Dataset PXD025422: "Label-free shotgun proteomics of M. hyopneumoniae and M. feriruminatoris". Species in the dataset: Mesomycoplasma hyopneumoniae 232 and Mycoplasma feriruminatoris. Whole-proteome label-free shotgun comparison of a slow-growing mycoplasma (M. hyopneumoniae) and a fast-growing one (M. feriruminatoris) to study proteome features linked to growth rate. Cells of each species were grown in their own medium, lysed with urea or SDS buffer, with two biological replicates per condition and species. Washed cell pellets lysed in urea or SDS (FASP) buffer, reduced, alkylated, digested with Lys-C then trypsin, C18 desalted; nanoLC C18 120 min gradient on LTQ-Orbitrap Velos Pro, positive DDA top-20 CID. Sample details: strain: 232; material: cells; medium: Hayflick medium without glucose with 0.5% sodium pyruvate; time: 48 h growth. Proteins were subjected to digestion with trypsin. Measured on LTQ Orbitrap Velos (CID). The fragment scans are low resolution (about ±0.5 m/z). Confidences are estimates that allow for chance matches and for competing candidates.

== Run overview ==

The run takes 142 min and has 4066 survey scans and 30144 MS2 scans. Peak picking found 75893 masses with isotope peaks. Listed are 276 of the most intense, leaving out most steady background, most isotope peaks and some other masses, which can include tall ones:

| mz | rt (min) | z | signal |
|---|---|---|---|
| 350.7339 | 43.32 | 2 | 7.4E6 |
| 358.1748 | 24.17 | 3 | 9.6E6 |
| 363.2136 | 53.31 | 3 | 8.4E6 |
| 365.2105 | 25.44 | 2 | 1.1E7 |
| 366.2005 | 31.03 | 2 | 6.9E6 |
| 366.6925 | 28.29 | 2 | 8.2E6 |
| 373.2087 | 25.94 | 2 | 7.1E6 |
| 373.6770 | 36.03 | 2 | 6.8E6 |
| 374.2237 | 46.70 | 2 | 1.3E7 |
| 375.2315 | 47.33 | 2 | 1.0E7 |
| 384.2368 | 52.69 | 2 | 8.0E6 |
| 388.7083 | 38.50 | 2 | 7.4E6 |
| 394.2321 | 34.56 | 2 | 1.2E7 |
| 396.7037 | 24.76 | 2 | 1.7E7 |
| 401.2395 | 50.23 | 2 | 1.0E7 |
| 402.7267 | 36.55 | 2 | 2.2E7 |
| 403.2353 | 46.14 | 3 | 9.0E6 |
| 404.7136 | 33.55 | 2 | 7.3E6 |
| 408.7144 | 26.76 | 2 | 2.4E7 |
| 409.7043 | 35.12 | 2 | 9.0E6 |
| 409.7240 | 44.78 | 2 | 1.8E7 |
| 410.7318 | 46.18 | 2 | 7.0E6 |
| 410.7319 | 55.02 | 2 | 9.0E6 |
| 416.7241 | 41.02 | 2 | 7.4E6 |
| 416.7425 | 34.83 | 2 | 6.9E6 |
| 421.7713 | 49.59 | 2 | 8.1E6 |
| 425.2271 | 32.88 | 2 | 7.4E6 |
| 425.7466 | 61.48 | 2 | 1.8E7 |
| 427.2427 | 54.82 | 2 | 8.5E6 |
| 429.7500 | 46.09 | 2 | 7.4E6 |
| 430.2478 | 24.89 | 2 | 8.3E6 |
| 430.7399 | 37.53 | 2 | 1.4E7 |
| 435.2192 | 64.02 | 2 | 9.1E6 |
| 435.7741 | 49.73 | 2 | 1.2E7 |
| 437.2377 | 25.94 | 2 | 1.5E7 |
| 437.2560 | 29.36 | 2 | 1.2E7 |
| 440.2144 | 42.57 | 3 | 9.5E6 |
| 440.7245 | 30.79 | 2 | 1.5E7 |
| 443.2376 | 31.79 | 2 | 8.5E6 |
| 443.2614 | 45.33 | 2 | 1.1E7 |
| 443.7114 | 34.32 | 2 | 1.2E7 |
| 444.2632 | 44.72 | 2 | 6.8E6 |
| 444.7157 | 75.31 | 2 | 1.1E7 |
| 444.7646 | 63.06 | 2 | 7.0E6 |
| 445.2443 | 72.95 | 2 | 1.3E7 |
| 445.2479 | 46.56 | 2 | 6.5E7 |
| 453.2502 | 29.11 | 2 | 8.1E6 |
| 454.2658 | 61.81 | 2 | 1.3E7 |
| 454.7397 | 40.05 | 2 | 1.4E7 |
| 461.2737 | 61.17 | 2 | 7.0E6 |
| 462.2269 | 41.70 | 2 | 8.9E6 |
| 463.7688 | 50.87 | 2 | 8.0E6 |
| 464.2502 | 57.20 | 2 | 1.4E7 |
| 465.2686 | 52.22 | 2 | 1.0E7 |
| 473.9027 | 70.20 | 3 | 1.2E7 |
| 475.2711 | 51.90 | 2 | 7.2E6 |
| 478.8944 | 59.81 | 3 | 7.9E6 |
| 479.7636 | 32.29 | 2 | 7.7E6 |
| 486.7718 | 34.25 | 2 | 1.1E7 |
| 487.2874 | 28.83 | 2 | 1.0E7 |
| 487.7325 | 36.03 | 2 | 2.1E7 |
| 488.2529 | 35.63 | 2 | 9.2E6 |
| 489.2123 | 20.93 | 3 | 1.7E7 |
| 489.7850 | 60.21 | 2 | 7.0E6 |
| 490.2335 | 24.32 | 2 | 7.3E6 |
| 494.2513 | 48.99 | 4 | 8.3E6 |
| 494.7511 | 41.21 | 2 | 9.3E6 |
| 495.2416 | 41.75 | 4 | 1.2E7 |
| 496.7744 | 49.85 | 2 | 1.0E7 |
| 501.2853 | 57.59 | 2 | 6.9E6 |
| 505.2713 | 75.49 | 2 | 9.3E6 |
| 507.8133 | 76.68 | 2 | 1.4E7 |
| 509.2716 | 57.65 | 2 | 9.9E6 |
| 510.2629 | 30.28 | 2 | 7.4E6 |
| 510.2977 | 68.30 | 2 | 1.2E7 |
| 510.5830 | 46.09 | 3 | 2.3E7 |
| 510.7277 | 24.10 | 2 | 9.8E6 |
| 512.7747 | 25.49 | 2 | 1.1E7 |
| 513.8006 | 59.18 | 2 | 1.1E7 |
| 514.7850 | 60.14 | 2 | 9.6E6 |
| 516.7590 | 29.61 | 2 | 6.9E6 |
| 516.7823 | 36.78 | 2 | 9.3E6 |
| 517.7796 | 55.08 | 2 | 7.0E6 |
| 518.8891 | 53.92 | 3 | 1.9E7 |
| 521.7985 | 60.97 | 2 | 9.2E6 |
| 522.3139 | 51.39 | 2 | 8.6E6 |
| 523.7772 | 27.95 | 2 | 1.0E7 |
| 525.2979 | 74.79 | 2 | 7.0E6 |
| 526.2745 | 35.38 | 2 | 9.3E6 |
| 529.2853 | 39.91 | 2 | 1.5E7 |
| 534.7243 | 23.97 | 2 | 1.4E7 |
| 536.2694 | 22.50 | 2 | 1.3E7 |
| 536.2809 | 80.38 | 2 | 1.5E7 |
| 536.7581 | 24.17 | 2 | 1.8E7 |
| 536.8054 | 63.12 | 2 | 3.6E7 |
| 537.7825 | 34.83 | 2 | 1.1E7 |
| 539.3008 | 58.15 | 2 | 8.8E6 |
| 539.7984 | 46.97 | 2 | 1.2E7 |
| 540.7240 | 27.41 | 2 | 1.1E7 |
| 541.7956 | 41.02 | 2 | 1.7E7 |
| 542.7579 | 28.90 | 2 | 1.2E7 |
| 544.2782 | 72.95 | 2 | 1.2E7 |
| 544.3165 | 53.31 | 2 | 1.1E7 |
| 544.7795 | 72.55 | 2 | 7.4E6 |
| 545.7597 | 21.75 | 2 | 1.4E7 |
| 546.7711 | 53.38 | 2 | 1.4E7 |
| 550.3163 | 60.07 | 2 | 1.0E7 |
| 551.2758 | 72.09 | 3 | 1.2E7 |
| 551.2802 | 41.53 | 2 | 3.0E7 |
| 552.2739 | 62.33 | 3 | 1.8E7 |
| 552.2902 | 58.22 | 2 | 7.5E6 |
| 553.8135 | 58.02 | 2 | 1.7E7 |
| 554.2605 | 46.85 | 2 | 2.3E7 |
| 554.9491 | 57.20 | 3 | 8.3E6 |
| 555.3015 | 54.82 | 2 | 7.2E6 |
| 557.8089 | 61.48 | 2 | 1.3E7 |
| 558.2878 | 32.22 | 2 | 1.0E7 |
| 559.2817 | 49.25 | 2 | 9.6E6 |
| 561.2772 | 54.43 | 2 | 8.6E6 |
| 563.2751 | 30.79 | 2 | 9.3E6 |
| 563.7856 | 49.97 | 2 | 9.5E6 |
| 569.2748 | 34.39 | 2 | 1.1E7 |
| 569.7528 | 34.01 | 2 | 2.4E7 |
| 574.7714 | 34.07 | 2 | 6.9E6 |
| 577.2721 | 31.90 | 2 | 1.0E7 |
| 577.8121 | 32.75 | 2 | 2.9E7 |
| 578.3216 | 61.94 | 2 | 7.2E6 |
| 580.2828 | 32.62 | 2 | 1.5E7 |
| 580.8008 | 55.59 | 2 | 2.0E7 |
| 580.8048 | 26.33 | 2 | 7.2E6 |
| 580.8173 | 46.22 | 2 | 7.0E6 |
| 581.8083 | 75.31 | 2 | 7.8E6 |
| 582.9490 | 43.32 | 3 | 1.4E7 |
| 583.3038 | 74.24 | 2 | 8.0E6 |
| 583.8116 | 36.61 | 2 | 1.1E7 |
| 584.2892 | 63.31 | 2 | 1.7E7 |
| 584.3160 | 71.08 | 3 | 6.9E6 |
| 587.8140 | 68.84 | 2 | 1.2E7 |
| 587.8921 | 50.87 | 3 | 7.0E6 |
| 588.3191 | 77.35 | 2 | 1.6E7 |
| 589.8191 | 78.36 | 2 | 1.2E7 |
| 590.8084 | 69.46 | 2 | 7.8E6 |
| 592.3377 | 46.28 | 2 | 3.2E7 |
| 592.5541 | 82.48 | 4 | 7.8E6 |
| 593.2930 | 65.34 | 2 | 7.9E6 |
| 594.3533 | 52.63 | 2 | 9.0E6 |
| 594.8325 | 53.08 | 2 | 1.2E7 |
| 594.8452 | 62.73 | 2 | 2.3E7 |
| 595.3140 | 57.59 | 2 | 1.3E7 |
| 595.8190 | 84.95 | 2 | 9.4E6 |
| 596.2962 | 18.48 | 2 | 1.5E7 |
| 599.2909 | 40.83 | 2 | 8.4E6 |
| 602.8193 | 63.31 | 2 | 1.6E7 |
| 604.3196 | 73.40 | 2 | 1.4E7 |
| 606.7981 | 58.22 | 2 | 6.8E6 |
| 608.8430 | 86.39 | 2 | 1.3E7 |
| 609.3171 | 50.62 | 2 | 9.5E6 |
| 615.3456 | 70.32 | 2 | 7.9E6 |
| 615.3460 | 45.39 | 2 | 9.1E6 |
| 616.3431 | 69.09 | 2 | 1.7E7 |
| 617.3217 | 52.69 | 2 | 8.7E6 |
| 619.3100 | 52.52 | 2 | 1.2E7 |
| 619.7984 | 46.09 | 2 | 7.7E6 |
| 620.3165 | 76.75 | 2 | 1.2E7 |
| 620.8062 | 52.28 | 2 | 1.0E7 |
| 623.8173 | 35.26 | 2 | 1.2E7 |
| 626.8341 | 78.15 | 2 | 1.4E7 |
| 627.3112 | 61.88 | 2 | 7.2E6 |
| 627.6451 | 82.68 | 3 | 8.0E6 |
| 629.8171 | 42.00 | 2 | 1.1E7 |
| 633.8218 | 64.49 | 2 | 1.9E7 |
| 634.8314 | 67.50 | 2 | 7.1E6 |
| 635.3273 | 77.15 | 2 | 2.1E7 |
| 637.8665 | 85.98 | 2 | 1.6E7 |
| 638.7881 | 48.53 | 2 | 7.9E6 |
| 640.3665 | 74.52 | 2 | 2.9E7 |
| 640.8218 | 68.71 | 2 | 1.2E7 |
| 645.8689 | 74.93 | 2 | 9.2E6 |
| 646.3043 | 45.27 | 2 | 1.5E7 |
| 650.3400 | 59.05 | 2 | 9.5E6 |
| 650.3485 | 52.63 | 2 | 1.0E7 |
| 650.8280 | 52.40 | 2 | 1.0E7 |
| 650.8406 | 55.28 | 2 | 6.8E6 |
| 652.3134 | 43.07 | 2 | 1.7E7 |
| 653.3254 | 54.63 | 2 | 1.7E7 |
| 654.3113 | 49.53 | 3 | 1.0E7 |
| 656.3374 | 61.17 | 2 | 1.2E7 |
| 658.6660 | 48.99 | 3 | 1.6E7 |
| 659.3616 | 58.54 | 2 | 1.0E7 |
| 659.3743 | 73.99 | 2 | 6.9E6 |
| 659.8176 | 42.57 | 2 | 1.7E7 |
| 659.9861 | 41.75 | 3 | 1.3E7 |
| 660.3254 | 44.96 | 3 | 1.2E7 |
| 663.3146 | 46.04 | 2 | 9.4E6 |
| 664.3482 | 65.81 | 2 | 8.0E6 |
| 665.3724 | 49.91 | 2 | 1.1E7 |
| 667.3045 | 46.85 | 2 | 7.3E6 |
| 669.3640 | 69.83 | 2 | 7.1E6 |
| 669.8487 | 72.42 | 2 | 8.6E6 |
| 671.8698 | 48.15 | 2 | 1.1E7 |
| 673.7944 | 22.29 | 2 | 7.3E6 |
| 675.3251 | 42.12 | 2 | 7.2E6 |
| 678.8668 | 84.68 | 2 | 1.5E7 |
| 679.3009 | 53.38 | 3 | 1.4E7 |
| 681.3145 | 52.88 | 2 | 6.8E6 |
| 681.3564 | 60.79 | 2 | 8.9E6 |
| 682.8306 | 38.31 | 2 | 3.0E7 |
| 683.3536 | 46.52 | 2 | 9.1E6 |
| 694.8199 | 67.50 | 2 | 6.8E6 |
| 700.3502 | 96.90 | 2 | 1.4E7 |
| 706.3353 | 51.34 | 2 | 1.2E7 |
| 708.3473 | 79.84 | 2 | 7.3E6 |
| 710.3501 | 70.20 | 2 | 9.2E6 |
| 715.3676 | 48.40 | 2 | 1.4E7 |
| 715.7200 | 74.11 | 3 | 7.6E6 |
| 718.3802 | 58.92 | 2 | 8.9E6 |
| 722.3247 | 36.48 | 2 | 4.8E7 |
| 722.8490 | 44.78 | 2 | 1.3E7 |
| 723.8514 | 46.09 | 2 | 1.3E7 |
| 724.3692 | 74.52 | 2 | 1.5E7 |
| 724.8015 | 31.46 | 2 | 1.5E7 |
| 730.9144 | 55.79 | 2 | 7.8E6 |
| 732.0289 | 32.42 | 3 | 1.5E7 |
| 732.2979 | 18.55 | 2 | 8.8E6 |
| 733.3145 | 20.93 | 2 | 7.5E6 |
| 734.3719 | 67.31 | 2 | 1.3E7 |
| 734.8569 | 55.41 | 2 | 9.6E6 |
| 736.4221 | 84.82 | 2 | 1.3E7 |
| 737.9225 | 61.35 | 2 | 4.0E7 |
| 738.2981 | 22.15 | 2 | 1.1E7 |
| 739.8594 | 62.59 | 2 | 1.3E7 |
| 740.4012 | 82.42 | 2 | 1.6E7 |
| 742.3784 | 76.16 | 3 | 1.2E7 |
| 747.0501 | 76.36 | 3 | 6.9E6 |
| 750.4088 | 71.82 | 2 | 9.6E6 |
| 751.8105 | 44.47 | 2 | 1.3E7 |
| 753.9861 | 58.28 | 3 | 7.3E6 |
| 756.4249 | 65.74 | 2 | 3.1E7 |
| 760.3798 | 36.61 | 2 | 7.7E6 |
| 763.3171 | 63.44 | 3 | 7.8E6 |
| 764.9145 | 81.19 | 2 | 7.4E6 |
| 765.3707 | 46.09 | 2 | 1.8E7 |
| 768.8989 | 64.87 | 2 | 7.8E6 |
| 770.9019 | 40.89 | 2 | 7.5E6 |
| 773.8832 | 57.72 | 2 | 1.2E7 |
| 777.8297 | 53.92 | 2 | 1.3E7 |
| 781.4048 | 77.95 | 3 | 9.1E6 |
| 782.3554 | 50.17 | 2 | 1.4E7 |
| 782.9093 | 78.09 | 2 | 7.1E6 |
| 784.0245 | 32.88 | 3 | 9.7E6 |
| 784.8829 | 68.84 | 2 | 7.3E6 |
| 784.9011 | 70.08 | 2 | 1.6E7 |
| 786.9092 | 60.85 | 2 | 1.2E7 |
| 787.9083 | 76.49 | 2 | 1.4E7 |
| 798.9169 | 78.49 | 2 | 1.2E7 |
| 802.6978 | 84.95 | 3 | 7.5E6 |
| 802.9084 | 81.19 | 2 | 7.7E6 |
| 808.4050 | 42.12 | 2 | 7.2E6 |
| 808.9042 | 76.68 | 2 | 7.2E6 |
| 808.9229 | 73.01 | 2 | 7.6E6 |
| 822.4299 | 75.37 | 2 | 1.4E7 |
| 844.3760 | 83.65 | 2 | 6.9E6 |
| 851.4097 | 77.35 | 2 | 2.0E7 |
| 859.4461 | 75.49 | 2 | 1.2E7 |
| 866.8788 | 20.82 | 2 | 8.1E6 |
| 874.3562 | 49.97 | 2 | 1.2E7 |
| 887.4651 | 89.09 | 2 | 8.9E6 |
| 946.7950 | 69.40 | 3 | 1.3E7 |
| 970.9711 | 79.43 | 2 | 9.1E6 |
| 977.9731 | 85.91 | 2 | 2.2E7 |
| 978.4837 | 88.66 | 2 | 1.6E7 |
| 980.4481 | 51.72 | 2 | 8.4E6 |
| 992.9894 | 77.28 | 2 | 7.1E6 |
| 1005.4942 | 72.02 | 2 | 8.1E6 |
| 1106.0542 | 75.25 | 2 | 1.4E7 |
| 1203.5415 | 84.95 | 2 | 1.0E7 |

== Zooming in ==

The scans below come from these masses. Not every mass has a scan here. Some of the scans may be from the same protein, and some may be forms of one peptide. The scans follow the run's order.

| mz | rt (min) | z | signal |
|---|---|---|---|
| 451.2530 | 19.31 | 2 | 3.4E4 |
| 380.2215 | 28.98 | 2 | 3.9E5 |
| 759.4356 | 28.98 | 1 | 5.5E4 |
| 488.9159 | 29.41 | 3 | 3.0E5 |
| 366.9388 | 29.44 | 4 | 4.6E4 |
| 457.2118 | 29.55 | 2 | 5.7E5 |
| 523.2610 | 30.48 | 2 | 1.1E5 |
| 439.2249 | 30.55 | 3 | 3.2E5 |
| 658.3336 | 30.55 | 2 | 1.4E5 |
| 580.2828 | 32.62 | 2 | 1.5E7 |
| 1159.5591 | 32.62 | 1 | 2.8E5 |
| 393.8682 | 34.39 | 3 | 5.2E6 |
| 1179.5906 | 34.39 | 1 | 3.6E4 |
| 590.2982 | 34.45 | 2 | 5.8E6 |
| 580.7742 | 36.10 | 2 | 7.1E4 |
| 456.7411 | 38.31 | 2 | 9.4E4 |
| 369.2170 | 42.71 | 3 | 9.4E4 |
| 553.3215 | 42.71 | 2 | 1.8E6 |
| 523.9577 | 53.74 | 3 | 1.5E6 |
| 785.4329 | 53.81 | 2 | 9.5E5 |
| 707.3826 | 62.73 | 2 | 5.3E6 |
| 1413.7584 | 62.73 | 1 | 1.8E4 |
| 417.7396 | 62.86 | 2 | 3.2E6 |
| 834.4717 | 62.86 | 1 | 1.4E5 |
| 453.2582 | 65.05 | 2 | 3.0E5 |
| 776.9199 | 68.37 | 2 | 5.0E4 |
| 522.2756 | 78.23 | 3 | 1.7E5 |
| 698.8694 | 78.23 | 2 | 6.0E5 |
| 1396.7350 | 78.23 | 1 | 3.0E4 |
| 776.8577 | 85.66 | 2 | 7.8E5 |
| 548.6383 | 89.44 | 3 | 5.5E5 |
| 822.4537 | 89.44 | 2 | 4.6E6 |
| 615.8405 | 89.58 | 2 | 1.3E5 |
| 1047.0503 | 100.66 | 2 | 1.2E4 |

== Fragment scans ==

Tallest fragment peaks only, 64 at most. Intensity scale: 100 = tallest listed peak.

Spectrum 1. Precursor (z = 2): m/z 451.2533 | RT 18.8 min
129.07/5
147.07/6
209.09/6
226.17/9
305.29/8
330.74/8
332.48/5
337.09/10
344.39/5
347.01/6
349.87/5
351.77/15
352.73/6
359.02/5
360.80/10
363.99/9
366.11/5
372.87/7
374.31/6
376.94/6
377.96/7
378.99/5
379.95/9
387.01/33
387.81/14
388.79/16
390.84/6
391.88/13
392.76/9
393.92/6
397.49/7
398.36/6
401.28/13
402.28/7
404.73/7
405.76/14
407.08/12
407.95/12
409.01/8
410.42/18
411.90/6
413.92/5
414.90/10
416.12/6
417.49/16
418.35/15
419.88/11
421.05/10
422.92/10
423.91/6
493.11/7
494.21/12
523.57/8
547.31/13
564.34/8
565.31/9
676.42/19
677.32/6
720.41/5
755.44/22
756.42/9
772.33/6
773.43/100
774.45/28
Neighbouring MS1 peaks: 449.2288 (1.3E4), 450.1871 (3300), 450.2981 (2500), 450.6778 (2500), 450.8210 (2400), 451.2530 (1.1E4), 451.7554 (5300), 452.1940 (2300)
ID: KPEEISAK
Probability: 0.99
Fragment assignments: 773.43 = y7 | 387.01 = y7++ | 774.45 = y7 isotope | 755.44 = b7 | 676.42 = y6 | 418.35 = y4 | 547.31 = y5 | 401.28 = y4-NH3 | 226.17 = b2 | 305.29 = y3 | 147.07 = y1 | 209.09 = b2-NH3 | 677.32 = y6 isotope | 129.07 = y1-H2O

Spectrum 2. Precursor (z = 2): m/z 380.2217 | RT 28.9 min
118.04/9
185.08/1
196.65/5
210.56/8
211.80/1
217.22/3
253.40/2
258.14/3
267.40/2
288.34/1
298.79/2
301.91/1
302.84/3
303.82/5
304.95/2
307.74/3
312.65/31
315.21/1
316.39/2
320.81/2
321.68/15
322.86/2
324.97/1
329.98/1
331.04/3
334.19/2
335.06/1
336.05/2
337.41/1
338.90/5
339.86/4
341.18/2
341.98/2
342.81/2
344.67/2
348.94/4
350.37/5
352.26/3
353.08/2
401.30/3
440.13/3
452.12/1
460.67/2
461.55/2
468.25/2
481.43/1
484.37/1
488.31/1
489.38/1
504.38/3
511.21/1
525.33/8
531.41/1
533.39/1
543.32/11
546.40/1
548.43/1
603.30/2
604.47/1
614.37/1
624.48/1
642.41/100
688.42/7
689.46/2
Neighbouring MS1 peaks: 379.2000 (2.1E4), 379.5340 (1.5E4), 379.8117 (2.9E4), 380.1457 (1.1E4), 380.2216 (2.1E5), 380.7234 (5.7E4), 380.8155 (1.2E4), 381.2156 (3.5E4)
ID: RTTPSVV
Probability: 0.99
Fragment assignments: 642.41 = b6 | 321.68 = b6++ | 543.32 = b5 | 118.04 = y1 | 525.33 = b5-H2O | 217.22 = y2 | 258.14 = b2 | 401.30 = y4

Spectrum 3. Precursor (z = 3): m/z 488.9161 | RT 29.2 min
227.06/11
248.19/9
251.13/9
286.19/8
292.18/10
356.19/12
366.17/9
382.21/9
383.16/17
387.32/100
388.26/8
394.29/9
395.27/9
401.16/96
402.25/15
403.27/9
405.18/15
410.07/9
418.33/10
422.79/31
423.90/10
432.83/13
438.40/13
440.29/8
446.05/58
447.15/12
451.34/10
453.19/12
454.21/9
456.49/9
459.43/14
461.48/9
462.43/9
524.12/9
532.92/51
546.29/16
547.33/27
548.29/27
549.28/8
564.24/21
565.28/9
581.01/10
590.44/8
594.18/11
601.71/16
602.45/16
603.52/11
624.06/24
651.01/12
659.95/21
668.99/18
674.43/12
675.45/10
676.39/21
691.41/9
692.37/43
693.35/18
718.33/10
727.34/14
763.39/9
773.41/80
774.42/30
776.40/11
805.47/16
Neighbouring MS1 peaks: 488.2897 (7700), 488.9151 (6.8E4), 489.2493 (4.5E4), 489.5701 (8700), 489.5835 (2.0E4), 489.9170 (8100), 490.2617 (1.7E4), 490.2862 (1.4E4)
Compared with scan 1, the neutral mass is about 563.23 Da heavier. The peaks in common include scan 1's y4, y5, y6, y7 and y7++.
ID: ERDYKPEEISAK
Probability: 0.99
Fragment assignments: 387.32 = y7++ | 401.16 = b3 | 773.41 = y7 | 446.05 = y11+++ | 532.92 = y9++ | 692.37 = b5 | 774.42 = y7 isotope | 547.33 = y5 | 564.24 = b4 | 676.39 = y6 | 693.35 = b5 isotope | 383.16 = b3-H2O | 546.29 = b4-H2O | 402.25 = b3 isotope | 581.01 = b9++ | 418.33 = y4 | 565.28 = b4 isotope | 286.19 = b2 | 590.44 = y10++

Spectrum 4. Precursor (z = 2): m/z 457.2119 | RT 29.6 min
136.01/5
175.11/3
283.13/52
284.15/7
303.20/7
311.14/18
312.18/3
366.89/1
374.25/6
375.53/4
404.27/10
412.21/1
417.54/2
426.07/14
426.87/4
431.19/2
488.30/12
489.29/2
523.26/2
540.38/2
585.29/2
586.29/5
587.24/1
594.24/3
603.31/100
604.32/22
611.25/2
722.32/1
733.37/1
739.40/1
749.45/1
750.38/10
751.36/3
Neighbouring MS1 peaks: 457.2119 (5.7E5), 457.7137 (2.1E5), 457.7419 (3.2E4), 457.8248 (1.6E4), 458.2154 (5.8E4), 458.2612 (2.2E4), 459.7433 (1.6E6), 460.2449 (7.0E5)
ID: YFDNAQR
Probability: 0.99
Fragment assignments: 603.31 = y5 | 283.13 = a2 | 604.32 = y5 isotope | 311.14 = b2 | 426.07 = b3 | 488.30 = y4 | 750.38 = y6 | 303.20 = y2 | 374.25 = y3 | 586.29 = y5-NH3 | 426.87 = b3 isotope | 751.36 = y6 isotope | 175.11 = y1 | 594.24 = b5-NH3 | 611.25 = b5 | 489.29 = y4 isotope | 585.29 = y5-H2O | 587.24 = y5-NH3 isotope | 722.32 = b6-NH3

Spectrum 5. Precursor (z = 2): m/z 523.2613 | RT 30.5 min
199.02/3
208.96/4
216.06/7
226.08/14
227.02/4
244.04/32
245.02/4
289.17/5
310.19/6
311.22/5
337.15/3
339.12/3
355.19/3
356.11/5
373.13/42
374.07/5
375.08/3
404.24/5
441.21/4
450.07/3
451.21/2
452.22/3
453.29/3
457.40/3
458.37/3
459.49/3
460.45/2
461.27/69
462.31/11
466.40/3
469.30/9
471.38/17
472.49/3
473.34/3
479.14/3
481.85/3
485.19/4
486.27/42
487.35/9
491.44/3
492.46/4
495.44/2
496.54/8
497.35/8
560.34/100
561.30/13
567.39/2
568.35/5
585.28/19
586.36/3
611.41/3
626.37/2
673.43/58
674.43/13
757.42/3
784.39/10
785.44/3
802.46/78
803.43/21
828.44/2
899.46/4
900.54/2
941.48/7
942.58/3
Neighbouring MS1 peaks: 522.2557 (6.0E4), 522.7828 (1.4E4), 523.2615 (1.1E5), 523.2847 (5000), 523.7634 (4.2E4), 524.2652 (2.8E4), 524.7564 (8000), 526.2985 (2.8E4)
ID: NEEIVGDAAK
Probability: 0.99
Fragment assignments: 560.34 = y6 | 802.46 = y8 | 461.27 = y5 | 673.43 = y7 | 373.13 = b3 | 486.27 = b4 | 244.04 = b2 | 803.43 = y8 isotope | 585.28 = b5 | 226.08 = b2-H2O | 561.30 = y6 isotope | 674.43 = y7 isotope | 462.31 = y5 isotope | 784.39 = y8-H2O | 469.30 = b4-NH3 | 487.35 = b4 isotope | 216.06 = a2 | 404.24 = y4 | 356.11 = b3-NH3 | 289.17 = y3 | 374.07 = b3 isotope | 568.35 = b5-NH3 | 899.46 = b9 | 355.19 = b3-H2O | 586.36 = b5 isotope | 757.42 = b7 | 828.44 = b8 | 567.39 = b5-H2O | 900.54 = b9 isotope

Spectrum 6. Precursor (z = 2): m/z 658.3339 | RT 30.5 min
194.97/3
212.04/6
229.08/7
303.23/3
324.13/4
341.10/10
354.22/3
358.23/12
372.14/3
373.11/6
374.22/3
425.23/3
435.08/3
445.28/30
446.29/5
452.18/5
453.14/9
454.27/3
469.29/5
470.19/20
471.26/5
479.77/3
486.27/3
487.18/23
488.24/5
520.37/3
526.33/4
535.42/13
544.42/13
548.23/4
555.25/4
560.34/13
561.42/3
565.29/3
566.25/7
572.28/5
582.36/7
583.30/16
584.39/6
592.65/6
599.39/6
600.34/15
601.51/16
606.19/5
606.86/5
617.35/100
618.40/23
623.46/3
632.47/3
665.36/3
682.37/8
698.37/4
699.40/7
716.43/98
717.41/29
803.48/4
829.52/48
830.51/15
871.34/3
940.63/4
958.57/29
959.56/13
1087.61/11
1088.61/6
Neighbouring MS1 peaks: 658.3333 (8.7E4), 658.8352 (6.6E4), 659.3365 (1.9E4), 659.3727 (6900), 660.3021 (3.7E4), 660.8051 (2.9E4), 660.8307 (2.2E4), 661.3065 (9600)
ID: NNEEIVGDAAKR
Probability: 0.99
Fragment assignments: 617.35 = y6 | 716.43 = y7 | 829.52 = y8 | 445.28 = y4 | 717.41 = y7 isotope | 958.57 = y9 | 618.40 = y6 isotope | 487.18 = b4 | 470.19 = b4-NH3 | 601.51 = y11++ | 583.30 = b5-NH3 | 600.34 = b5 or y6-NH3 | 830.51 = y8 isotope | 535.42 = y10-H2O++ | 959.56 = y9 isotope | 544.42 = y10++ | 560.34 = y5 | 358.23 = b3 | 1087.61 = y10 | 341.10 = b3-NH3 | 682.37 = b6-NH3 | 582.36 = b5-H2O | 229.08 = b2 | 1088.61 = y10 isotope | 584.39 = b5-NH3 isotope | 599.39 = y6-H2O | 212.04 = b2-NH3 | 446.29 = y4 isotope | 488.24 = b4 isotope | 469.29 = b4-H2O | 471.26 = b4-NH3 isotope | 572.28 = a5 | 940.63 = y9-H2O | 698.37 = y7-H2O | 479.77 = y9++ | 561.42 = y5 isotope | 303.23 = y2 | 871.34 = b8

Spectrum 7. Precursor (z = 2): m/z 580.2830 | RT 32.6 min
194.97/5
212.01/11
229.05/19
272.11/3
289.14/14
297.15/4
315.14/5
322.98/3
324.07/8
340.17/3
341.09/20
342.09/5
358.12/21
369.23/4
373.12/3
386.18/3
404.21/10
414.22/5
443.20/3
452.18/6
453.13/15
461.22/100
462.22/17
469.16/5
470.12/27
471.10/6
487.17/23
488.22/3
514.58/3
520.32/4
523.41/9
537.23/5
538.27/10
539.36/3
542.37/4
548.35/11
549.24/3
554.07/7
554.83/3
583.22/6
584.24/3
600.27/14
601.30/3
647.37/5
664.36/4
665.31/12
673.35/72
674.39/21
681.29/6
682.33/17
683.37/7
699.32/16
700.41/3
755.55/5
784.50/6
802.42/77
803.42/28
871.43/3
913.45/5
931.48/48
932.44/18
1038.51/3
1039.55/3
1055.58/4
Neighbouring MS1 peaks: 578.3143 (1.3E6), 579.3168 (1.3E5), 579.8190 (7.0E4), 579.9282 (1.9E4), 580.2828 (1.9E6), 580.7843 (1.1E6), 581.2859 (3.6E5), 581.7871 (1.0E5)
Against scan 5, the neutral mass is about 114.04 Da heavier. Shared peaks include that scan's y3, y4, y5, y7 and y8. Shifted by that mass: that scan's b2 to 358.12 (b3 here), b3 to 487.17 (b4 here), b4 to 600.27 (b5 here), b5 to 699.32 (b6 here), b7 to 871.43 (b8 here).
ID: NNEEIVGDAAK
Probability: 0.99
Fragment assignments: 461.22 = y5 | 802.42 = y8 | 673.35 = y7 | 931.48 = y9 | 803.42 = y8 isotope | 470.12 = b4-NH3 | 487.17 = b4 | 358.12 = b3 | 674.39 = y7 isotope | 341.09 = b3-NH3 | 229.05 = b2 | 932.44 = y9 isotope | 462.22 = y5 isotope | 682.33 = b6-NH3 | 699.32 = b6 | 289.14 = y3 | 600.27 = b5 | 212.01 = b2-NH3 | 404.21 = y4 | 523.41 = y10++ | 683.37 = b6-NH3 isotope | 784.50 = y8-H2O | 583.22 = b5-NH3 | 471.10 = b4-NH3 isotope | 681.29 = b6-H2O | 913.45 = y9-H2O | 469.16 = b4-H2O | 542.37 = y6-H2O | 340.17 = b3-H2O | 700.41 = b6 isotope | 488.22 = b4 isotope | 443.20 = y5-H2O | 601.30 = b5 isotope | 871.43 = b8 | 386.18 = y4-H2O

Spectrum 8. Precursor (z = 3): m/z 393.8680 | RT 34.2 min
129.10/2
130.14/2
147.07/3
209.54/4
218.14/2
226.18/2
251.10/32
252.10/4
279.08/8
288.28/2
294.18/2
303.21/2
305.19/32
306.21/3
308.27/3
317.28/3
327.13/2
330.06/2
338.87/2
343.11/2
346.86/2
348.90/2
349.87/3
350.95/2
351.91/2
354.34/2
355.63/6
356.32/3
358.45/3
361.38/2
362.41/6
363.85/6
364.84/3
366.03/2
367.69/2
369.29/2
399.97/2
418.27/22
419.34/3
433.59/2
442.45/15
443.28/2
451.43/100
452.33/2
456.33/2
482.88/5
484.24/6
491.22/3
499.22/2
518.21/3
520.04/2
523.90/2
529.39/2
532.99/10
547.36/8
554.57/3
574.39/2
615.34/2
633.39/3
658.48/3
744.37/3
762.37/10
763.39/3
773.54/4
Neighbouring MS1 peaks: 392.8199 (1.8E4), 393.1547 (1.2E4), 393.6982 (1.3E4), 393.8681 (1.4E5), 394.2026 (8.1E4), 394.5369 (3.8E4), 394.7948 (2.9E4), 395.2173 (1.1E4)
Against scan 1, the neutral mass is about 278.09 Da heavier. Shared peaks include scan 1's y1, y3, y4, y5 and y7.
ID: DYKPEEISAK
Probability: 0.99
Fragment assignments: 451.43 = y8++ | 251.10 = a2 | 305.19 = y3 | 418.27 = y4 | 442.45 = y8-H2O++ | 532.99 = y9++ | 762.37 = b6 | 279.08 = b2 | 547.36 = y5 | 773.54 = y7 | 763.39 = b6 isotope | 419.34 = y4 isotope | 744.37 = b6-H2O | 633.39 = b5 | 317.28 = b5++ | 147.07 = y1 | 129.10 = y1-H2O | 218.14 = y2

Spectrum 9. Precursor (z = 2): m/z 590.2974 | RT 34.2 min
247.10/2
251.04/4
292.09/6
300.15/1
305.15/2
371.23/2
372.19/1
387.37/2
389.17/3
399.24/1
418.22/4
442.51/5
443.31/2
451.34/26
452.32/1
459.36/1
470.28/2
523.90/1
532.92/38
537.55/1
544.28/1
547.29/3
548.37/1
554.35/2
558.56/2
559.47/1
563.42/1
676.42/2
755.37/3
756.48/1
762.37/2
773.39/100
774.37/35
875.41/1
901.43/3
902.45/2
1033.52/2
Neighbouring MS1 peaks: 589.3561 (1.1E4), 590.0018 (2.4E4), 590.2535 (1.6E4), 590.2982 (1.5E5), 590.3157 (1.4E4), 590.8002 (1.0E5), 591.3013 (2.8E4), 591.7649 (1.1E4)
Same neutral mass as scan 8, in a different charge state and at about the same time. The peaks in common include that scan's y4, y5, y7, y8++ and y9++.
ID: DYKPEEISAK
Probability: 0.99
Fragment assignments: 773.39 = y7 | 532.92 = y9++ | 774.37 = y7 isotope | 451.34 = y8++ | 418.22 = y4 | 251.04 = a2 | 901.43 = y8 | 755.37 = y7-H2O | 389.17 = b3-H2O | 547.29 = y5 | 902.45 = y8 isotope | 875.41 = b7 | 756.48 = y7-H2O isotope | 548.37 = y5 isotope

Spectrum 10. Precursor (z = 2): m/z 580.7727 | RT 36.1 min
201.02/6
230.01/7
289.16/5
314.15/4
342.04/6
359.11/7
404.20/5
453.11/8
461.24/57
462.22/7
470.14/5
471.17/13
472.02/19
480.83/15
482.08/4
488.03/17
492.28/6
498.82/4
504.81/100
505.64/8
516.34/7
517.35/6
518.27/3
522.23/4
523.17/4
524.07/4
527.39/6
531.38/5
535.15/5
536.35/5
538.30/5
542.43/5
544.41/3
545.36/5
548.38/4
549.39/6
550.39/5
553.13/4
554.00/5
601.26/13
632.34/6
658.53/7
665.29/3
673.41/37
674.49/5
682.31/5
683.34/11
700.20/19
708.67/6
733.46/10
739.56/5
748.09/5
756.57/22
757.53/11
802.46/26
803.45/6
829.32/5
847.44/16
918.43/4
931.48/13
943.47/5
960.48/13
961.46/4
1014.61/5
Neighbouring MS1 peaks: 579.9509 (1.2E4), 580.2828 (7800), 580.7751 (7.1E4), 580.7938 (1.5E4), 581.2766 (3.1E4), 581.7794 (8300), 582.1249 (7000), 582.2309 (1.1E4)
Compared with scan 7, this peptide measures about 0.98 Da heavier. The peaks in common include that scan's y3, y4, y5, y7, y8 and y9.
ID: N[+0.9840]NEEIVGDAAK
Probability: 0.50
Alternative assignments: NN[+0.9840]EEIVGDAAK - 0.45
Too few site-determining ions to place the modification firmly.
Fragment assignments under the best match: 461.24 = y5 | 673.41 = y7 | 802.46 = y8 | 700.20 = b6 | 488.03 = b4 | 601.26 = b5 | 471.17 = b4-NH3 | 931.48 = y9 | 683.34 = b6-NH3 | 230.01 = b2 | 462.22 = y5 isotope | 359.11 = b3 | 342.04 = b3-NH3 | 803.45 = y8 isotope | 404.20 = y4 | 682.31 = b6-H2O | 674.49 = y7 isotope | 470.14 = b4-H2O | 289.16 = y3 | 943.47 = b9

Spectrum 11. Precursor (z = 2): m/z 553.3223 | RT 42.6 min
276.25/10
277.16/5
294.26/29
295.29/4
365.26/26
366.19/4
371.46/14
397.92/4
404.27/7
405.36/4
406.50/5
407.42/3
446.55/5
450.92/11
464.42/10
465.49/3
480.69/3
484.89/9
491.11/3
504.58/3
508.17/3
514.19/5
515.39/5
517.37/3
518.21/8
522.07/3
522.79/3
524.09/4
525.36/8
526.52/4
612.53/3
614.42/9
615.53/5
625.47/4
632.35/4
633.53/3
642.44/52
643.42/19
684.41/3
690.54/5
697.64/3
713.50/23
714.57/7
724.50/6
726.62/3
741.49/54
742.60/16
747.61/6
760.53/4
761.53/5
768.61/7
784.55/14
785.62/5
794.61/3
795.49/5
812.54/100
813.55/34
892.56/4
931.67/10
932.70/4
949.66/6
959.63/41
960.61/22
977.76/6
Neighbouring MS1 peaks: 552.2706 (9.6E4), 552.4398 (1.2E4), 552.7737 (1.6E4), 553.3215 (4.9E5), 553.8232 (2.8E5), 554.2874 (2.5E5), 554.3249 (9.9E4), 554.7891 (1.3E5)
Against scan 2, this peptide measures about 346.20 Da heavier. Recurring here: scan 2's b6. Moved by the same mass: scan 2's y1 to 464.42 (y4 here), y4 to 747.61 (y7 here).
ID: RTTPSVVAFK
Probability: 0.99
Fragment assignments: 812.54 = b8 | 741.49 = b7 | 642.44 = b6 | 959.63 = b9 | 813.55 = b8 isotope | 294.26 = y2 | 365.26 = y3 | 713.50 = a7 | 960.61 = b9 isotope | 643.42 = b6 isotope | 742.60 = b7 isotope | 371.46 = b7++ | 784.55 = a8 | 464.42 = y4 | 276.25 = y2-H2O | 931.67 = y9-H2O or a9 | 614.42 = a6 | 525.36 = b5-H2O | 949.66 = y9 | 747.61 = y7 | 724.50 = b7-NH3 | 795.49 = b8-NH3 | 515.39 = a5 | 632.35 = y6-H2O | 366.19 = y3 isotope | 625.47 = b6-NH3 | 794.61 = b8-H2O | 465.49 = y4 isotope

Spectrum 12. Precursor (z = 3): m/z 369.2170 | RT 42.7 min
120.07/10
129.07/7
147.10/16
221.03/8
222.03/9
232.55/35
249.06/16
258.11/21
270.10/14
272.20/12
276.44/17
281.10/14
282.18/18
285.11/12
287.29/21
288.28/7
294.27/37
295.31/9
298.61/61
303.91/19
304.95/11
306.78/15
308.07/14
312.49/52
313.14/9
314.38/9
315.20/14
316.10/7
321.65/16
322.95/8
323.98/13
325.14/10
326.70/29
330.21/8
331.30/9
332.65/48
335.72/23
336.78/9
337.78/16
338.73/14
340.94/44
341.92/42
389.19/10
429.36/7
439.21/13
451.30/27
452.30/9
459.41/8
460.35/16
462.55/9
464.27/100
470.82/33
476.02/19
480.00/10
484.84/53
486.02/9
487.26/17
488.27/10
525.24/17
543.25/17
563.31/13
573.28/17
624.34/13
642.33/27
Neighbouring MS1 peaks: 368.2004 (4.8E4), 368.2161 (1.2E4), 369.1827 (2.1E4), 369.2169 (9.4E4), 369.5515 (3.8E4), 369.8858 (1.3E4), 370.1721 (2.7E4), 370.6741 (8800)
Same neutral mass as scan 11, in a different charge state and at about the same time. Recurring here: that scan's b6, y2 and y4.
ID: RTTPSVVAFK
Probability: 0.95
Fragment assignments: 464.27 = y4 | 294.27 = y2 | 232.55 = y4++ | 642.33 = b6 | 258.11 = b2 | 282.18 = y5++ | 543.25 = b5 | 147.10 = y1 | 321.65 = b6++ | 563.31 = y5 | 624.34 = b6-H2O | 439.21 = b4-NH3 | 272.20 = b5++ | 120.07 = immonium F

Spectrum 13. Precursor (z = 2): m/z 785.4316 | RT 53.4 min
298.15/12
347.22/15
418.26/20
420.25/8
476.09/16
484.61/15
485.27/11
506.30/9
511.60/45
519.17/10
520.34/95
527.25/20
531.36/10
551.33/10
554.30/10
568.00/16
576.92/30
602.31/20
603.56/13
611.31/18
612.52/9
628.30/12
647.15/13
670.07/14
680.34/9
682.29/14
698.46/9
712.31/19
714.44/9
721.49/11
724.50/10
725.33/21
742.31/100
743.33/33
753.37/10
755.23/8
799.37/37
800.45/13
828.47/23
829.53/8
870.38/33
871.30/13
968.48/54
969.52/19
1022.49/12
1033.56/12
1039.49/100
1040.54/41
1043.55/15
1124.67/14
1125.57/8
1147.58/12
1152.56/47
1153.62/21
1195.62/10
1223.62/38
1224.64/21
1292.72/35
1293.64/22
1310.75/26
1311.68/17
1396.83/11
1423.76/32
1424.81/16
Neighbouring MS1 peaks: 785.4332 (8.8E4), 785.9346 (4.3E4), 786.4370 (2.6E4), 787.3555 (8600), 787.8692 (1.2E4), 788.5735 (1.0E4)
ID: RQLETNPEAIASIK
Probability: 0.98
Fragment assignments: 1039.49 = b9 | 742.31 = b6 | 520.34 = b9++ | 968.48 = b8 | 1152.56 = b10 | 1040.54 = b9 isotope | 1223.62 = b11 | 1292.72 = b12-H2O | 743.33 = b6 isotope | 1423.76 = b13 | 576.92 = b10++ | 1310.75 = b12 | 828.47 = y8 | 1224.64 = b11 isotope | 1153.62 = b10 isotope | 725.33 = b6-NH3 | 418.26 = y4 | 602.31 = y6 | 527.25 = b4 | 969.52 = b8 isotope | 611.31 = b5-NH3 | 1311.68 = b12 isotope | 1424.81 = b13 isotope | 1043.55 = y10 | 347.22 = y3 | 1022.49 = b9-NH3 | 628.30 = b5 | 531.36 = y5 | 1195.62 = a11 | 714.44 = a6 or y7-NH3 | 420.25 = b7++ | 829.53 = y8 isotope

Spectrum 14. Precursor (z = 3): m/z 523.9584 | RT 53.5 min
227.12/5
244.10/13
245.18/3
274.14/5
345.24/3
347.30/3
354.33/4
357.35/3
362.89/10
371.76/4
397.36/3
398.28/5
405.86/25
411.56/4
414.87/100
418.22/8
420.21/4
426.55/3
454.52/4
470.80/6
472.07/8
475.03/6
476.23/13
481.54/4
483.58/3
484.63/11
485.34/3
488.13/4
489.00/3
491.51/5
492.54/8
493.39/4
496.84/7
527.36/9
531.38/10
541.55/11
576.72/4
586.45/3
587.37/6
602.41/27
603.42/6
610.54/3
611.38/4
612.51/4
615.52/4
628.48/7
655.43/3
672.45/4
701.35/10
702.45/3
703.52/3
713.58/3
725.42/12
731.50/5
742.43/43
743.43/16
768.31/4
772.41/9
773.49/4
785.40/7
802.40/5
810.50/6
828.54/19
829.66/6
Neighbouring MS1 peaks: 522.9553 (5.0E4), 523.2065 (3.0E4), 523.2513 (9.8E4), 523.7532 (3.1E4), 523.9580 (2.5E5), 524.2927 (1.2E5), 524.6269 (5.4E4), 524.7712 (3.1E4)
Same neutral mass as scan 13, at another charge and at about the same time. Recurring here: scan 13's b4, b5, b6, y3, y4, y5, y6 and y8.
ID: RQLETNPEAIASIK
Probability: 0.99
Fragment assignments: 414.87 = y8++ | 742.43 = b6 | 602.41 = y6 | 405.86 = y8-H2O++ | 828.54 = y8 | 743.43 = b6 isotope | 476.23 = b8-NH3++ or b8-H2O++ | 725.42 = b6-NH3 | 484.63 = b8++ | 531.38 = y5 | 527.36 = b4 | 418.22 = y4 | 628.48 = b5 | 829.66 = y8 isotope | 603.42 = y6 isotope | 731.50 = y7 | 398.28 = b3 | 611.38 = b5-NH3 | 347.30 = y3

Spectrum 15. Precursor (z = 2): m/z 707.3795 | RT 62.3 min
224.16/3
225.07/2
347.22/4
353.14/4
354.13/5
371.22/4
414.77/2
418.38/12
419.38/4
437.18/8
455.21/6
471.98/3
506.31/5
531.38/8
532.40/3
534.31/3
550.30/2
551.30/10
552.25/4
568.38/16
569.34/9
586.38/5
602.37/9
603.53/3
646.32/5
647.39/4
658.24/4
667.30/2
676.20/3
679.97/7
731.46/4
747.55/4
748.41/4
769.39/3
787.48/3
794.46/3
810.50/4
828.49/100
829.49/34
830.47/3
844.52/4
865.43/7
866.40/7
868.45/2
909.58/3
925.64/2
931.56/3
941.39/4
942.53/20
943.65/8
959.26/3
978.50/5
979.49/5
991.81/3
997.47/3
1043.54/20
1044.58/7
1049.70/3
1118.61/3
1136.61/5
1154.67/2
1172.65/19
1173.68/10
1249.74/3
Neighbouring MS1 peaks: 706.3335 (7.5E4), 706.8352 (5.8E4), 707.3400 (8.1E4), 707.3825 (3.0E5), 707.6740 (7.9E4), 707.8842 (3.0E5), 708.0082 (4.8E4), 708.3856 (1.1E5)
Against scan 13, this peptide measures about 156.10 Da lighter. The peaks in common include scan 13's y3, y4, y5, y6, y8 and y10. Shifted by that mass: scan 13's b4 to 371.22 (b3 here), b6 to 586.38 (b5 here).
ID: QLETNPEAIASIK
Probability: 0.99
Fragment assignments: 828.49 = y8 | 829.49 = y8 isotope | 1043.54 = y10 | 942.53 = y9 | 1172.65 = y11 | 568.38 = b5-H2O | 418.38 = y4 | 1173.68 = y11 isotope | 602.37 = y6 | 531.38 = y5 | 943.65 = y9 isotope | 866.40 = b8-NH3 | 865.43 = b8-H2O | 1044.58 = y10 isotope | 455.21 = b4-NH3 | 979.49 = b9-NH3 | 978.50 = b9-H2O | 1136.61 = b11-H2O | 586.38 = b5 | 354.13 = b3-NH3 | 371.22 = b3 | 347.22 = y3 | 731.46 = y7 | 419.38 = y4 isotope | 353.14 = b3-H2O | 810.50 = y8-H2O | 224.16 = b2-H2O | 603.53 = y6 isotope | 532.40 = y5 isotope | 794.46 = b7-H2O | 1249.74 = b12-H2O | 414.77 = y8++

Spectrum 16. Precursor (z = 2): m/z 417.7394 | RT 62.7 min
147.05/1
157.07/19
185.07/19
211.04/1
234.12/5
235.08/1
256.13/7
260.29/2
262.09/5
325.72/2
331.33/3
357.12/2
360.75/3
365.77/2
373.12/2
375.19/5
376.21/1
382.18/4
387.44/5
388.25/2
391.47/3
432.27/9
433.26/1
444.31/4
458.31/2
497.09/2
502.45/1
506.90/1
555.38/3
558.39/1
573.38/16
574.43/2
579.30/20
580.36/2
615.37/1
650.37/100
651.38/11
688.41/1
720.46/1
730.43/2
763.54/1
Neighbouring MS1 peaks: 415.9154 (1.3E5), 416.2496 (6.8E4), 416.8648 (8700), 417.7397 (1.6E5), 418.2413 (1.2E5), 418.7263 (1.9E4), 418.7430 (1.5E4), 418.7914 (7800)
ID: ALAFGLDK
Probability: 0.99
Fragment assignments: 650.37 = y6 | 579.30 = y5 | 185.07 = b2 | 157.07 = a2 | 573.38 = b6 | 651.38 = y6 isotope | 432.27 = y4 | 256.13 = b3 | 375.19 = y3 | 262.09 = y2 | 382.18 = y7++ | 555.38 = b6-H2O | 357.12 = y3-H2O | 574.43 = b6 isotope | 325.72 = y6++ | 580.36 = y5 isotope | 147.05 = y1 | 376.21 = y3 isotope | 433.26 = y4 isotope

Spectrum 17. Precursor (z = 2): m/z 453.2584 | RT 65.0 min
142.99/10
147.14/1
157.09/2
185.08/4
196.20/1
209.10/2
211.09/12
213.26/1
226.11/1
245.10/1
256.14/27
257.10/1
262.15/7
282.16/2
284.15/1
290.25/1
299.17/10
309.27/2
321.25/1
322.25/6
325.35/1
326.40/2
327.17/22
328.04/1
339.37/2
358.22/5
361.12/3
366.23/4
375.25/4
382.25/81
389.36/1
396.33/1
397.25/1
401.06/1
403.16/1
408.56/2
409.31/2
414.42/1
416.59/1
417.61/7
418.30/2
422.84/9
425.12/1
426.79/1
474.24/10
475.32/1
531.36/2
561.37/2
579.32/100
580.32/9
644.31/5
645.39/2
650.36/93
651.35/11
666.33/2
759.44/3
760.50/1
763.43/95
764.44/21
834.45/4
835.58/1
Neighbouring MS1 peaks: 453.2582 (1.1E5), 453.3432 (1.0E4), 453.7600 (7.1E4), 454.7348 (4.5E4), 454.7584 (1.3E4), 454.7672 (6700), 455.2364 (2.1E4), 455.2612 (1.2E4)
Compared with scan 16, this peptide measures about 71.04 Da heavier. Shared peaks include that scan's y2, y3, y5, y6 and y7++. Shifted by that mass: that scan's b2 to 256.14 (b3 here), b3 to 327.17 (b4 here), b6 to 644.31 (b7 here).
ID: AALAFGLDK
Probability: 0.99
Fragment assignments: 579.32 = y5 | 763.43 = y7 | 650.36 = y6 | 382.25 = y7++ | 256.14 = b3 | 327.17 = b4 | 764.44 = y7 isotope | 651.35 = y6 isotope | 142.99 = b2 | 474.24 = b5 | 299.17 = a4 | 580.32 = y5 isotope | 262.15 = y2 | 644.31 = b7 | 358.22 = y3-NH3 | 375.25 = y3 | 834.45 = y8 | 759.44 = b8 | 309.27 = b4-H2O | 645.39 = b7 isotope | 835.58 = y8 isotope | 475.32 = b5 isotope | 760.50 = b8 isotope

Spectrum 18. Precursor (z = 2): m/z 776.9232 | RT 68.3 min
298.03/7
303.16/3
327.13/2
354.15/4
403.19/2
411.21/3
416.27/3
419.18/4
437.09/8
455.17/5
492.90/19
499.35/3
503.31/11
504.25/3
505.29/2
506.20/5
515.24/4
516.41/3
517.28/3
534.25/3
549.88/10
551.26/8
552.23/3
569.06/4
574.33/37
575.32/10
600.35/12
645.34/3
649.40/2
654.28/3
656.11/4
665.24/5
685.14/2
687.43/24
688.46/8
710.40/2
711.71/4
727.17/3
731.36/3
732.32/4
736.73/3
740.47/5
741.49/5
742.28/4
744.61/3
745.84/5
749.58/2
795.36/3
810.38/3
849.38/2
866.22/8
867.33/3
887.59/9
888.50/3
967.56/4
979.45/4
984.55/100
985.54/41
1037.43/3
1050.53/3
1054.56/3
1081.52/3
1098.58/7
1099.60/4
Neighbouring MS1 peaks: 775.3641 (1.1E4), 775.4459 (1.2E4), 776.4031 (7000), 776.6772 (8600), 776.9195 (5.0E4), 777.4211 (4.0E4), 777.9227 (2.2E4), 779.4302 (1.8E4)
ID: [-17.0265]-QLETNPEAIASIKR
Probability: 0.99
Fragment assignments: 984.55 = y9 | 985.54 = y9 isotope | 574.33 = y5 | 687.43 = y6 | 492.90 = y9++ | 600.35 = y11++ | 503.31 = y4 | 549.88 = y10++ | 575.32 = y5 isotope | 887.59 = y8 | 437.09 = b4-H2O | 866.22 = b8 | 551.26 = b5-H2O | 688.46 = y6 isotope | 1098.58 = y10 | 740.47 = y7-H2O | 455.17 = b4 | 354.15 = b3 | 979.45 = b9 | 967.56 = y9-NH3 | 1099.60 = y10 isotope | 1050.53 = b10 | 1081.52 = y10-NH3 | 888.50 = y8 isotope | 416.27 = y3 | 795.36 = b7 | 303.16 = y2 | 504.25 = y4 isotope | 867.33 = b8 isotope | 849.38 = b8-NH3

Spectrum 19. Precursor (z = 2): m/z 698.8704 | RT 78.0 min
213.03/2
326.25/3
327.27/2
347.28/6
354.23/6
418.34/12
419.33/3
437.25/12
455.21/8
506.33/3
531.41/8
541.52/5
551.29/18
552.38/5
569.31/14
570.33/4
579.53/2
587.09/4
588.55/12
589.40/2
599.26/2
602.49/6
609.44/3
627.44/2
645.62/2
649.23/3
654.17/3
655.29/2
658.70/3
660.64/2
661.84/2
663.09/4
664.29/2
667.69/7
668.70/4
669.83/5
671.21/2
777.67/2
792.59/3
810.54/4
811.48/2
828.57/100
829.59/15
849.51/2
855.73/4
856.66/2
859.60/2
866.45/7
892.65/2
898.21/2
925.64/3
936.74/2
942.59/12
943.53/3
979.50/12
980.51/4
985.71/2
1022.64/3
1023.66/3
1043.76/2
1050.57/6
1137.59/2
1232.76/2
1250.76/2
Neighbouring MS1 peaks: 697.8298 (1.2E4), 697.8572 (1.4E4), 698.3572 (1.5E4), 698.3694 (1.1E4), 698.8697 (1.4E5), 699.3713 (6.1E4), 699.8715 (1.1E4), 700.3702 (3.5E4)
Compared with scan 15, this peptide measures about 17.02 Da lighter. The peaks in common include scan 15's y3, y4, y5, y6, y8, y9 and y10. Shifted by that mass: that scan's b3 to 354.23, b5 to 569.31.
ID: [-17.0265]-QLETNPEAIASIK
Probability: 0.99
Fragment assignments: 828.57 = y8 | 551.29 = b5-H2O | 829.59 = y8 isotope | 569.31 = b5 | 942.59 = y9 | 418.34 = y4 | 437.25 = b4-H2O | 979.50 = b9 | 531.41 = y5 | 455.21 = b4 | 866.45 = b8 | 602.49 = y6 | 354.23 = b3 | 1050.57 = b10 | 347.28 = y3 | 810.54 = y8-H2O | 570.33 = b5 isotope | 980.51 = b9 isotope | 943.53 = y9 isotope | 925.64 = y9-NH3 | 1022.64 = a10 | 326.25 = a3 | 419.33 = y4 isotope | 849.51 = b8-NH3 | 1043.76 = y10 | 1137.59 = b11 | 1250.76 = b12 | 1232.76 = b12-H2O

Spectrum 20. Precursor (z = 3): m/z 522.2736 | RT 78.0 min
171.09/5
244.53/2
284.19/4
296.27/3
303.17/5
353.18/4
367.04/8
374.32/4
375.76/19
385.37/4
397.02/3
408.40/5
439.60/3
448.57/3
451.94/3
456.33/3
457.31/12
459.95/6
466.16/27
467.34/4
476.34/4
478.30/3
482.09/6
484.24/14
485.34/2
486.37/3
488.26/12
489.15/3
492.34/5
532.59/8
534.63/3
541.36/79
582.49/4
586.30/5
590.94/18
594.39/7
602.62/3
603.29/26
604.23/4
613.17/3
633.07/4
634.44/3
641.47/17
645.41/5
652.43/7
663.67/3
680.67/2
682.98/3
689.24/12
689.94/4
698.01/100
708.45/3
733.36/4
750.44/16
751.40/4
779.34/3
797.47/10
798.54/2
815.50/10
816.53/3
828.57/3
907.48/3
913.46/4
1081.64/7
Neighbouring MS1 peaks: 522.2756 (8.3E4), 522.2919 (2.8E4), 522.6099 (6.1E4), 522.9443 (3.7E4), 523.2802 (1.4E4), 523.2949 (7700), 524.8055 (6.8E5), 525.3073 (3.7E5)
Compared with scan 4, the neutral mass is about 651.39 Da heavier. The peaks in common include scan 4's y2, y3, y4, y5 and y6.
ID: AVITVPAYFDNAQR
Probability: 0.95
Fragment assignments: 698.01 = y12++ | 541.36 = y9++ | 603.29 = y5 | 375.76 = y6++ | 590.94 = y10++ | 641.47 = y11++ | 750.44 = y6 | 457.31 = y7++ | 488.26 = y4 | 797.47 = b8-H2O | 815.50 = b8 | 652.43 = b7 | 1081.64 = y9 | 586.30 = y5-NH3 | 303.17 = y2 | 171.09 = b2 | 408.40 = b8++ | 733.36 = y6-NH3 | 913.46 = y7 | 385.37 = b4 | 374.32 = y3 | 751.40 = y6 isotope | 284.19 = b3 | 604.23 = y5 isotope | 456.33 = a5 | 634.44 = b7-H2O | 816.53 = b8 isotope | 489.15 = y4 isotope | 798.54 = b8-H2O isotope

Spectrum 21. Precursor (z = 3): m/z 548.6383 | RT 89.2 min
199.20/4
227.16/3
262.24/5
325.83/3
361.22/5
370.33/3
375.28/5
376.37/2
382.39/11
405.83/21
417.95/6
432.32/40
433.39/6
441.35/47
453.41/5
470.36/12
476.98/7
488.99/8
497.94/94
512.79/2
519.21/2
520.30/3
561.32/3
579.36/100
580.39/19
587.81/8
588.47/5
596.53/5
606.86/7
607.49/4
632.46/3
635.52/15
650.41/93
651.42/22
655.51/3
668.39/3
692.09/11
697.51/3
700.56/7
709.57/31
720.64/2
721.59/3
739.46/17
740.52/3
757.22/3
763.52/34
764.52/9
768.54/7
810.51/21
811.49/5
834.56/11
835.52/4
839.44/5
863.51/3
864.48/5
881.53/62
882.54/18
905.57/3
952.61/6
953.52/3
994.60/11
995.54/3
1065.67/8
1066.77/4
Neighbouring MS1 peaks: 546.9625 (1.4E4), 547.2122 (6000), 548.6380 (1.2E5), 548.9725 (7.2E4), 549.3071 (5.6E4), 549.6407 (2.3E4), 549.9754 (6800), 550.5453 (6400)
Against scan 17, the neutral mass is about 738.39 Da heavier. The peaks in common include scan 17's y2, y3, y5, y6, y7, y7++ and y8. Shifted by that mass: scan 17's b2 to 881.53 (b9 here), b3 to 994.60 (b10 here), b4 to 1065.67 (b11 here).
ID: IINEPTAAALAFGLDK
Probability: 0.99
Fragment assignments: 579.36 = y5 | 497.94 = b10++ | 650.41 = y6 | 881.53 = b9 | 441.35 = b9++ | 432.32 = y4 | 763.52 = y7 | 709.57 = y14++ | 810.51 = b8 | 405.83 = b8++ | 580.39 = y5 isotope | 882.54 = b9 isotope | 739.46 = b7 | 635.52 = b13++ | 470.36 = b4 | 994.60 = b10 | 382.39 = y7++ | 692.09 = b14++ | 834.56 = y8 | 764.52 = y7 isotope | 587.81 = y12++ | 1065.67 = b11 | 606.86 = b12++ | 433.39 = y4 isotope | 417.95 = y8++ | 811.49 = b8 isotope | 262.24 = y2 | 375.28 = y3 | 864.48 = b9-NH3 | 835.52 = y8 isotope | 1066.77 = b11 isotope | 199.20 = a2 | 905.57 = y9 | 227.16 = b2 | 995.54 = b10 isotope | 561.32 = y5-H2O | 668.39 = b6 | 632.46 = y6-H2O | 863.51 = b9-H2O

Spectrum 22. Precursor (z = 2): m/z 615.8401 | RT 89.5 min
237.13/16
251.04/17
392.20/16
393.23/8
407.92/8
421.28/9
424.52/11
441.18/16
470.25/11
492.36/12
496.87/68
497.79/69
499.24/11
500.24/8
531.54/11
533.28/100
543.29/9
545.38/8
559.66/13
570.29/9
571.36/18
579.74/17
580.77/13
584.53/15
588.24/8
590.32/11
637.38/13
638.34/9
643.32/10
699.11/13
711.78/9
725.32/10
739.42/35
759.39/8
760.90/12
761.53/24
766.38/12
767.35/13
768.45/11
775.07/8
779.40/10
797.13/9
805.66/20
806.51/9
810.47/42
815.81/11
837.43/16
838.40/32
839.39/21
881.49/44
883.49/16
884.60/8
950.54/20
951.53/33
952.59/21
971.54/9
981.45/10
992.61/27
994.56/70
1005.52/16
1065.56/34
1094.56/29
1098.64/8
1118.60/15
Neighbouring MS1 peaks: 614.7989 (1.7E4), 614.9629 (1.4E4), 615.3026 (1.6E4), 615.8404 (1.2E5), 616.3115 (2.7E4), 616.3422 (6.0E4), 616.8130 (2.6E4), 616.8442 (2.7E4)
Compared with scan 21, the neutral mass is about 413.23 Da lighter. Recurring here: that scan's b4, b7, b8, b9, b10 and b11. Shifted by that mass: that scan's y6 to 237.13 (y2 here), y8 to 421.28 (y4 here), y9 to 492.36 (y5 here).
ID: IINEPTAAALAF
Probability: 0.99
Fragment assignments: 994.56 = b10 | 881.49 = b9 | 810.47 = b8 | 739.42 = b7 | 1065.56 = b11 | 761.53 = y8 | 237.13 = y2 | 492.36 = y5 | 470.25 = b4 | 421.28 = y4

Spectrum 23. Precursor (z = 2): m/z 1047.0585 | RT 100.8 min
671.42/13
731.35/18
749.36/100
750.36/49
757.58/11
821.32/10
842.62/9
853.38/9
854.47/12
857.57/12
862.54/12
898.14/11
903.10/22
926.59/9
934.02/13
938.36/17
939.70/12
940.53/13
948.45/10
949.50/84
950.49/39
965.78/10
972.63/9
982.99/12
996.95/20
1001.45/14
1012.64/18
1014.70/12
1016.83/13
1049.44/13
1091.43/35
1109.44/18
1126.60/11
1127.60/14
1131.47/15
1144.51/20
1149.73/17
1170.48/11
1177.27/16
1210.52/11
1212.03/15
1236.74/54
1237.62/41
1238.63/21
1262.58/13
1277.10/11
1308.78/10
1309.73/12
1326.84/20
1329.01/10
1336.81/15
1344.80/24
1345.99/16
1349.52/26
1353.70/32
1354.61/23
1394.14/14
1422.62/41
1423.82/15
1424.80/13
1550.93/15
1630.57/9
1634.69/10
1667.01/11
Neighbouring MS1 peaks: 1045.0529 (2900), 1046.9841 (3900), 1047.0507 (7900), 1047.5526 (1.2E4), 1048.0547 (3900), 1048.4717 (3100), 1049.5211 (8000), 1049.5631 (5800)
ID: IN[+0.9840]LSNQSVSTVSLPFLGMGK
Probability: 0.55
Alternative assignments: INLSN[+0.9840]QSVSTVSLPFLGMGK - 0.25
Too few site-determining ions to place the modification firmly.
Fragment assignments under the best match: 749.36 = y7 | 949.50 = y9 | 1236.74 = y12 | 750.36 = y7 isotope | 1237.62 = y12 isotope | 1422.62 = y14 | 950.49 = y9 isotope | 1344.80 = b13 | 1144.51 = b11 | 1326.84 = b13-H2O | 731.35 = y7-H2O | 1149.73 = y11 | 1345.99 = b13 isotope | 1550.93 = y15 | 1127.60 = b11-NH3 | 671.42 = b6 | 862.54 = y8 | 857.57 = b8 | 1126.60 = b11-H2O | 926.59 = b9-H2O

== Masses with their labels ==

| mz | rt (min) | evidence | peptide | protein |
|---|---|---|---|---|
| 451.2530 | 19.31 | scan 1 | KPEEISAK | dnaK |
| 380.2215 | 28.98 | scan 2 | RTTPSVV | dnaK |
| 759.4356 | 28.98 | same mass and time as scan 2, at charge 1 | RTTPSVV | dnaK |
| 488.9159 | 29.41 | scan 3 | ERDYKPEEISAK | dnaK |
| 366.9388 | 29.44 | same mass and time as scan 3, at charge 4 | ERDYKPEEISAK | dnaK |
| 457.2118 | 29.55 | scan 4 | YFDNAQR | dnaK |
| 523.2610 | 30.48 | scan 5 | NEEIVGDAAK | dnaK |
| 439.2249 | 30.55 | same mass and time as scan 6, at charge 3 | NNEEIVGDAAKR | dnaK |
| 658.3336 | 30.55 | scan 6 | NNEEIVGDAAKR | dnaK |
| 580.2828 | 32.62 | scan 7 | NNEEIVGDAAK | dnaK |
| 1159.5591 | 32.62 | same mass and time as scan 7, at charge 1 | NNEEIVGDAAK | dnaK |
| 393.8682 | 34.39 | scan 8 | DYKPEEISAK | dnaK |
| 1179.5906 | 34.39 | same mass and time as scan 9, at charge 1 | DYKPEEISAK | dnaK |
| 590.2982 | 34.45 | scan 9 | DYKPEEISAK | dnaK |
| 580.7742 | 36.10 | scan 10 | N[+0.9840]NEEIVGDAAK (site uncertain) | dnaK |
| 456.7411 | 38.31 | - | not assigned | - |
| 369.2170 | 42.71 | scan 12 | RTTPSVVAFK | dnaK |
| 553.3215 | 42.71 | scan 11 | RTTPSVVAFK | dnaK |
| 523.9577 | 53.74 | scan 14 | RQLETNPEAIASIK | dnaK |
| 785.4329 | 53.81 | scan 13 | RQLETNPEAIASIK | dnaK |
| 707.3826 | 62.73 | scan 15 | QLETNPEAIASIK | dnaK |
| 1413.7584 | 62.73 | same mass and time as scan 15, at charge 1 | QLETNPEAIASIK | dnaK |
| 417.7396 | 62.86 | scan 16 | ALAFGLDK | dnaK |
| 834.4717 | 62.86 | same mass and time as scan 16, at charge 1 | ALAFGLDK | dnaK |
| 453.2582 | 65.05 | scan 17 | AALAFGLDK | dnaK |
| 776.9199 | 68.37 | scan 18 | [-17.0265]-QLETNPEAIASIKR | dnaK |
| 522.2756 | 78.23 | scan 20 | AVITVPAYFDNAQR | dnaK |
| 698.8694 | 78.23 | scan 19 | [-17.0265]-QLETNPEAIASIK | dnaK |
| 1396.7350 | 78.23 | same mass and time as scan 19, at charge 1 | [-17.0265]-QLETNPEAIASIK | dnaK |
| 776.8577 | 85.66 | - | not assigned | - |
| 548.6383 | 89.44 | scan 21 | IINEPTAAALAFGLDK | dnaK |
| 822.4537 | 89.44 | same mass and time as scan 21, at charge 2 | IINEPTAAALAFGLDK | dnaK |
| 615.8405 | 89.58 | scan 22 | IINEPTAAALAF | dnaK |
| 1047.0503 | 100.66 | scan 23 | IN[+0.9840]LSNQSVSTVSLPFLGMGK (uncertain) | dnaK, if the peptide is right |

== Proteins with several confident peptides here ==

- Scans 1, 2, 3, 4, 5, 6, 7, 8, 9, 10, 11, 12, 13, 14, 15, 16, 17, 18, 19, 20, 21 and 22: 17 peptides of Chaperone protein DnaK (dnaK, Q49539, Mesomycoplasma hyopneumoniae). These scans cover residues 36-71, 83-94, 114-127 and 144-159 of its 600 residues. Scan 23 may belong here too.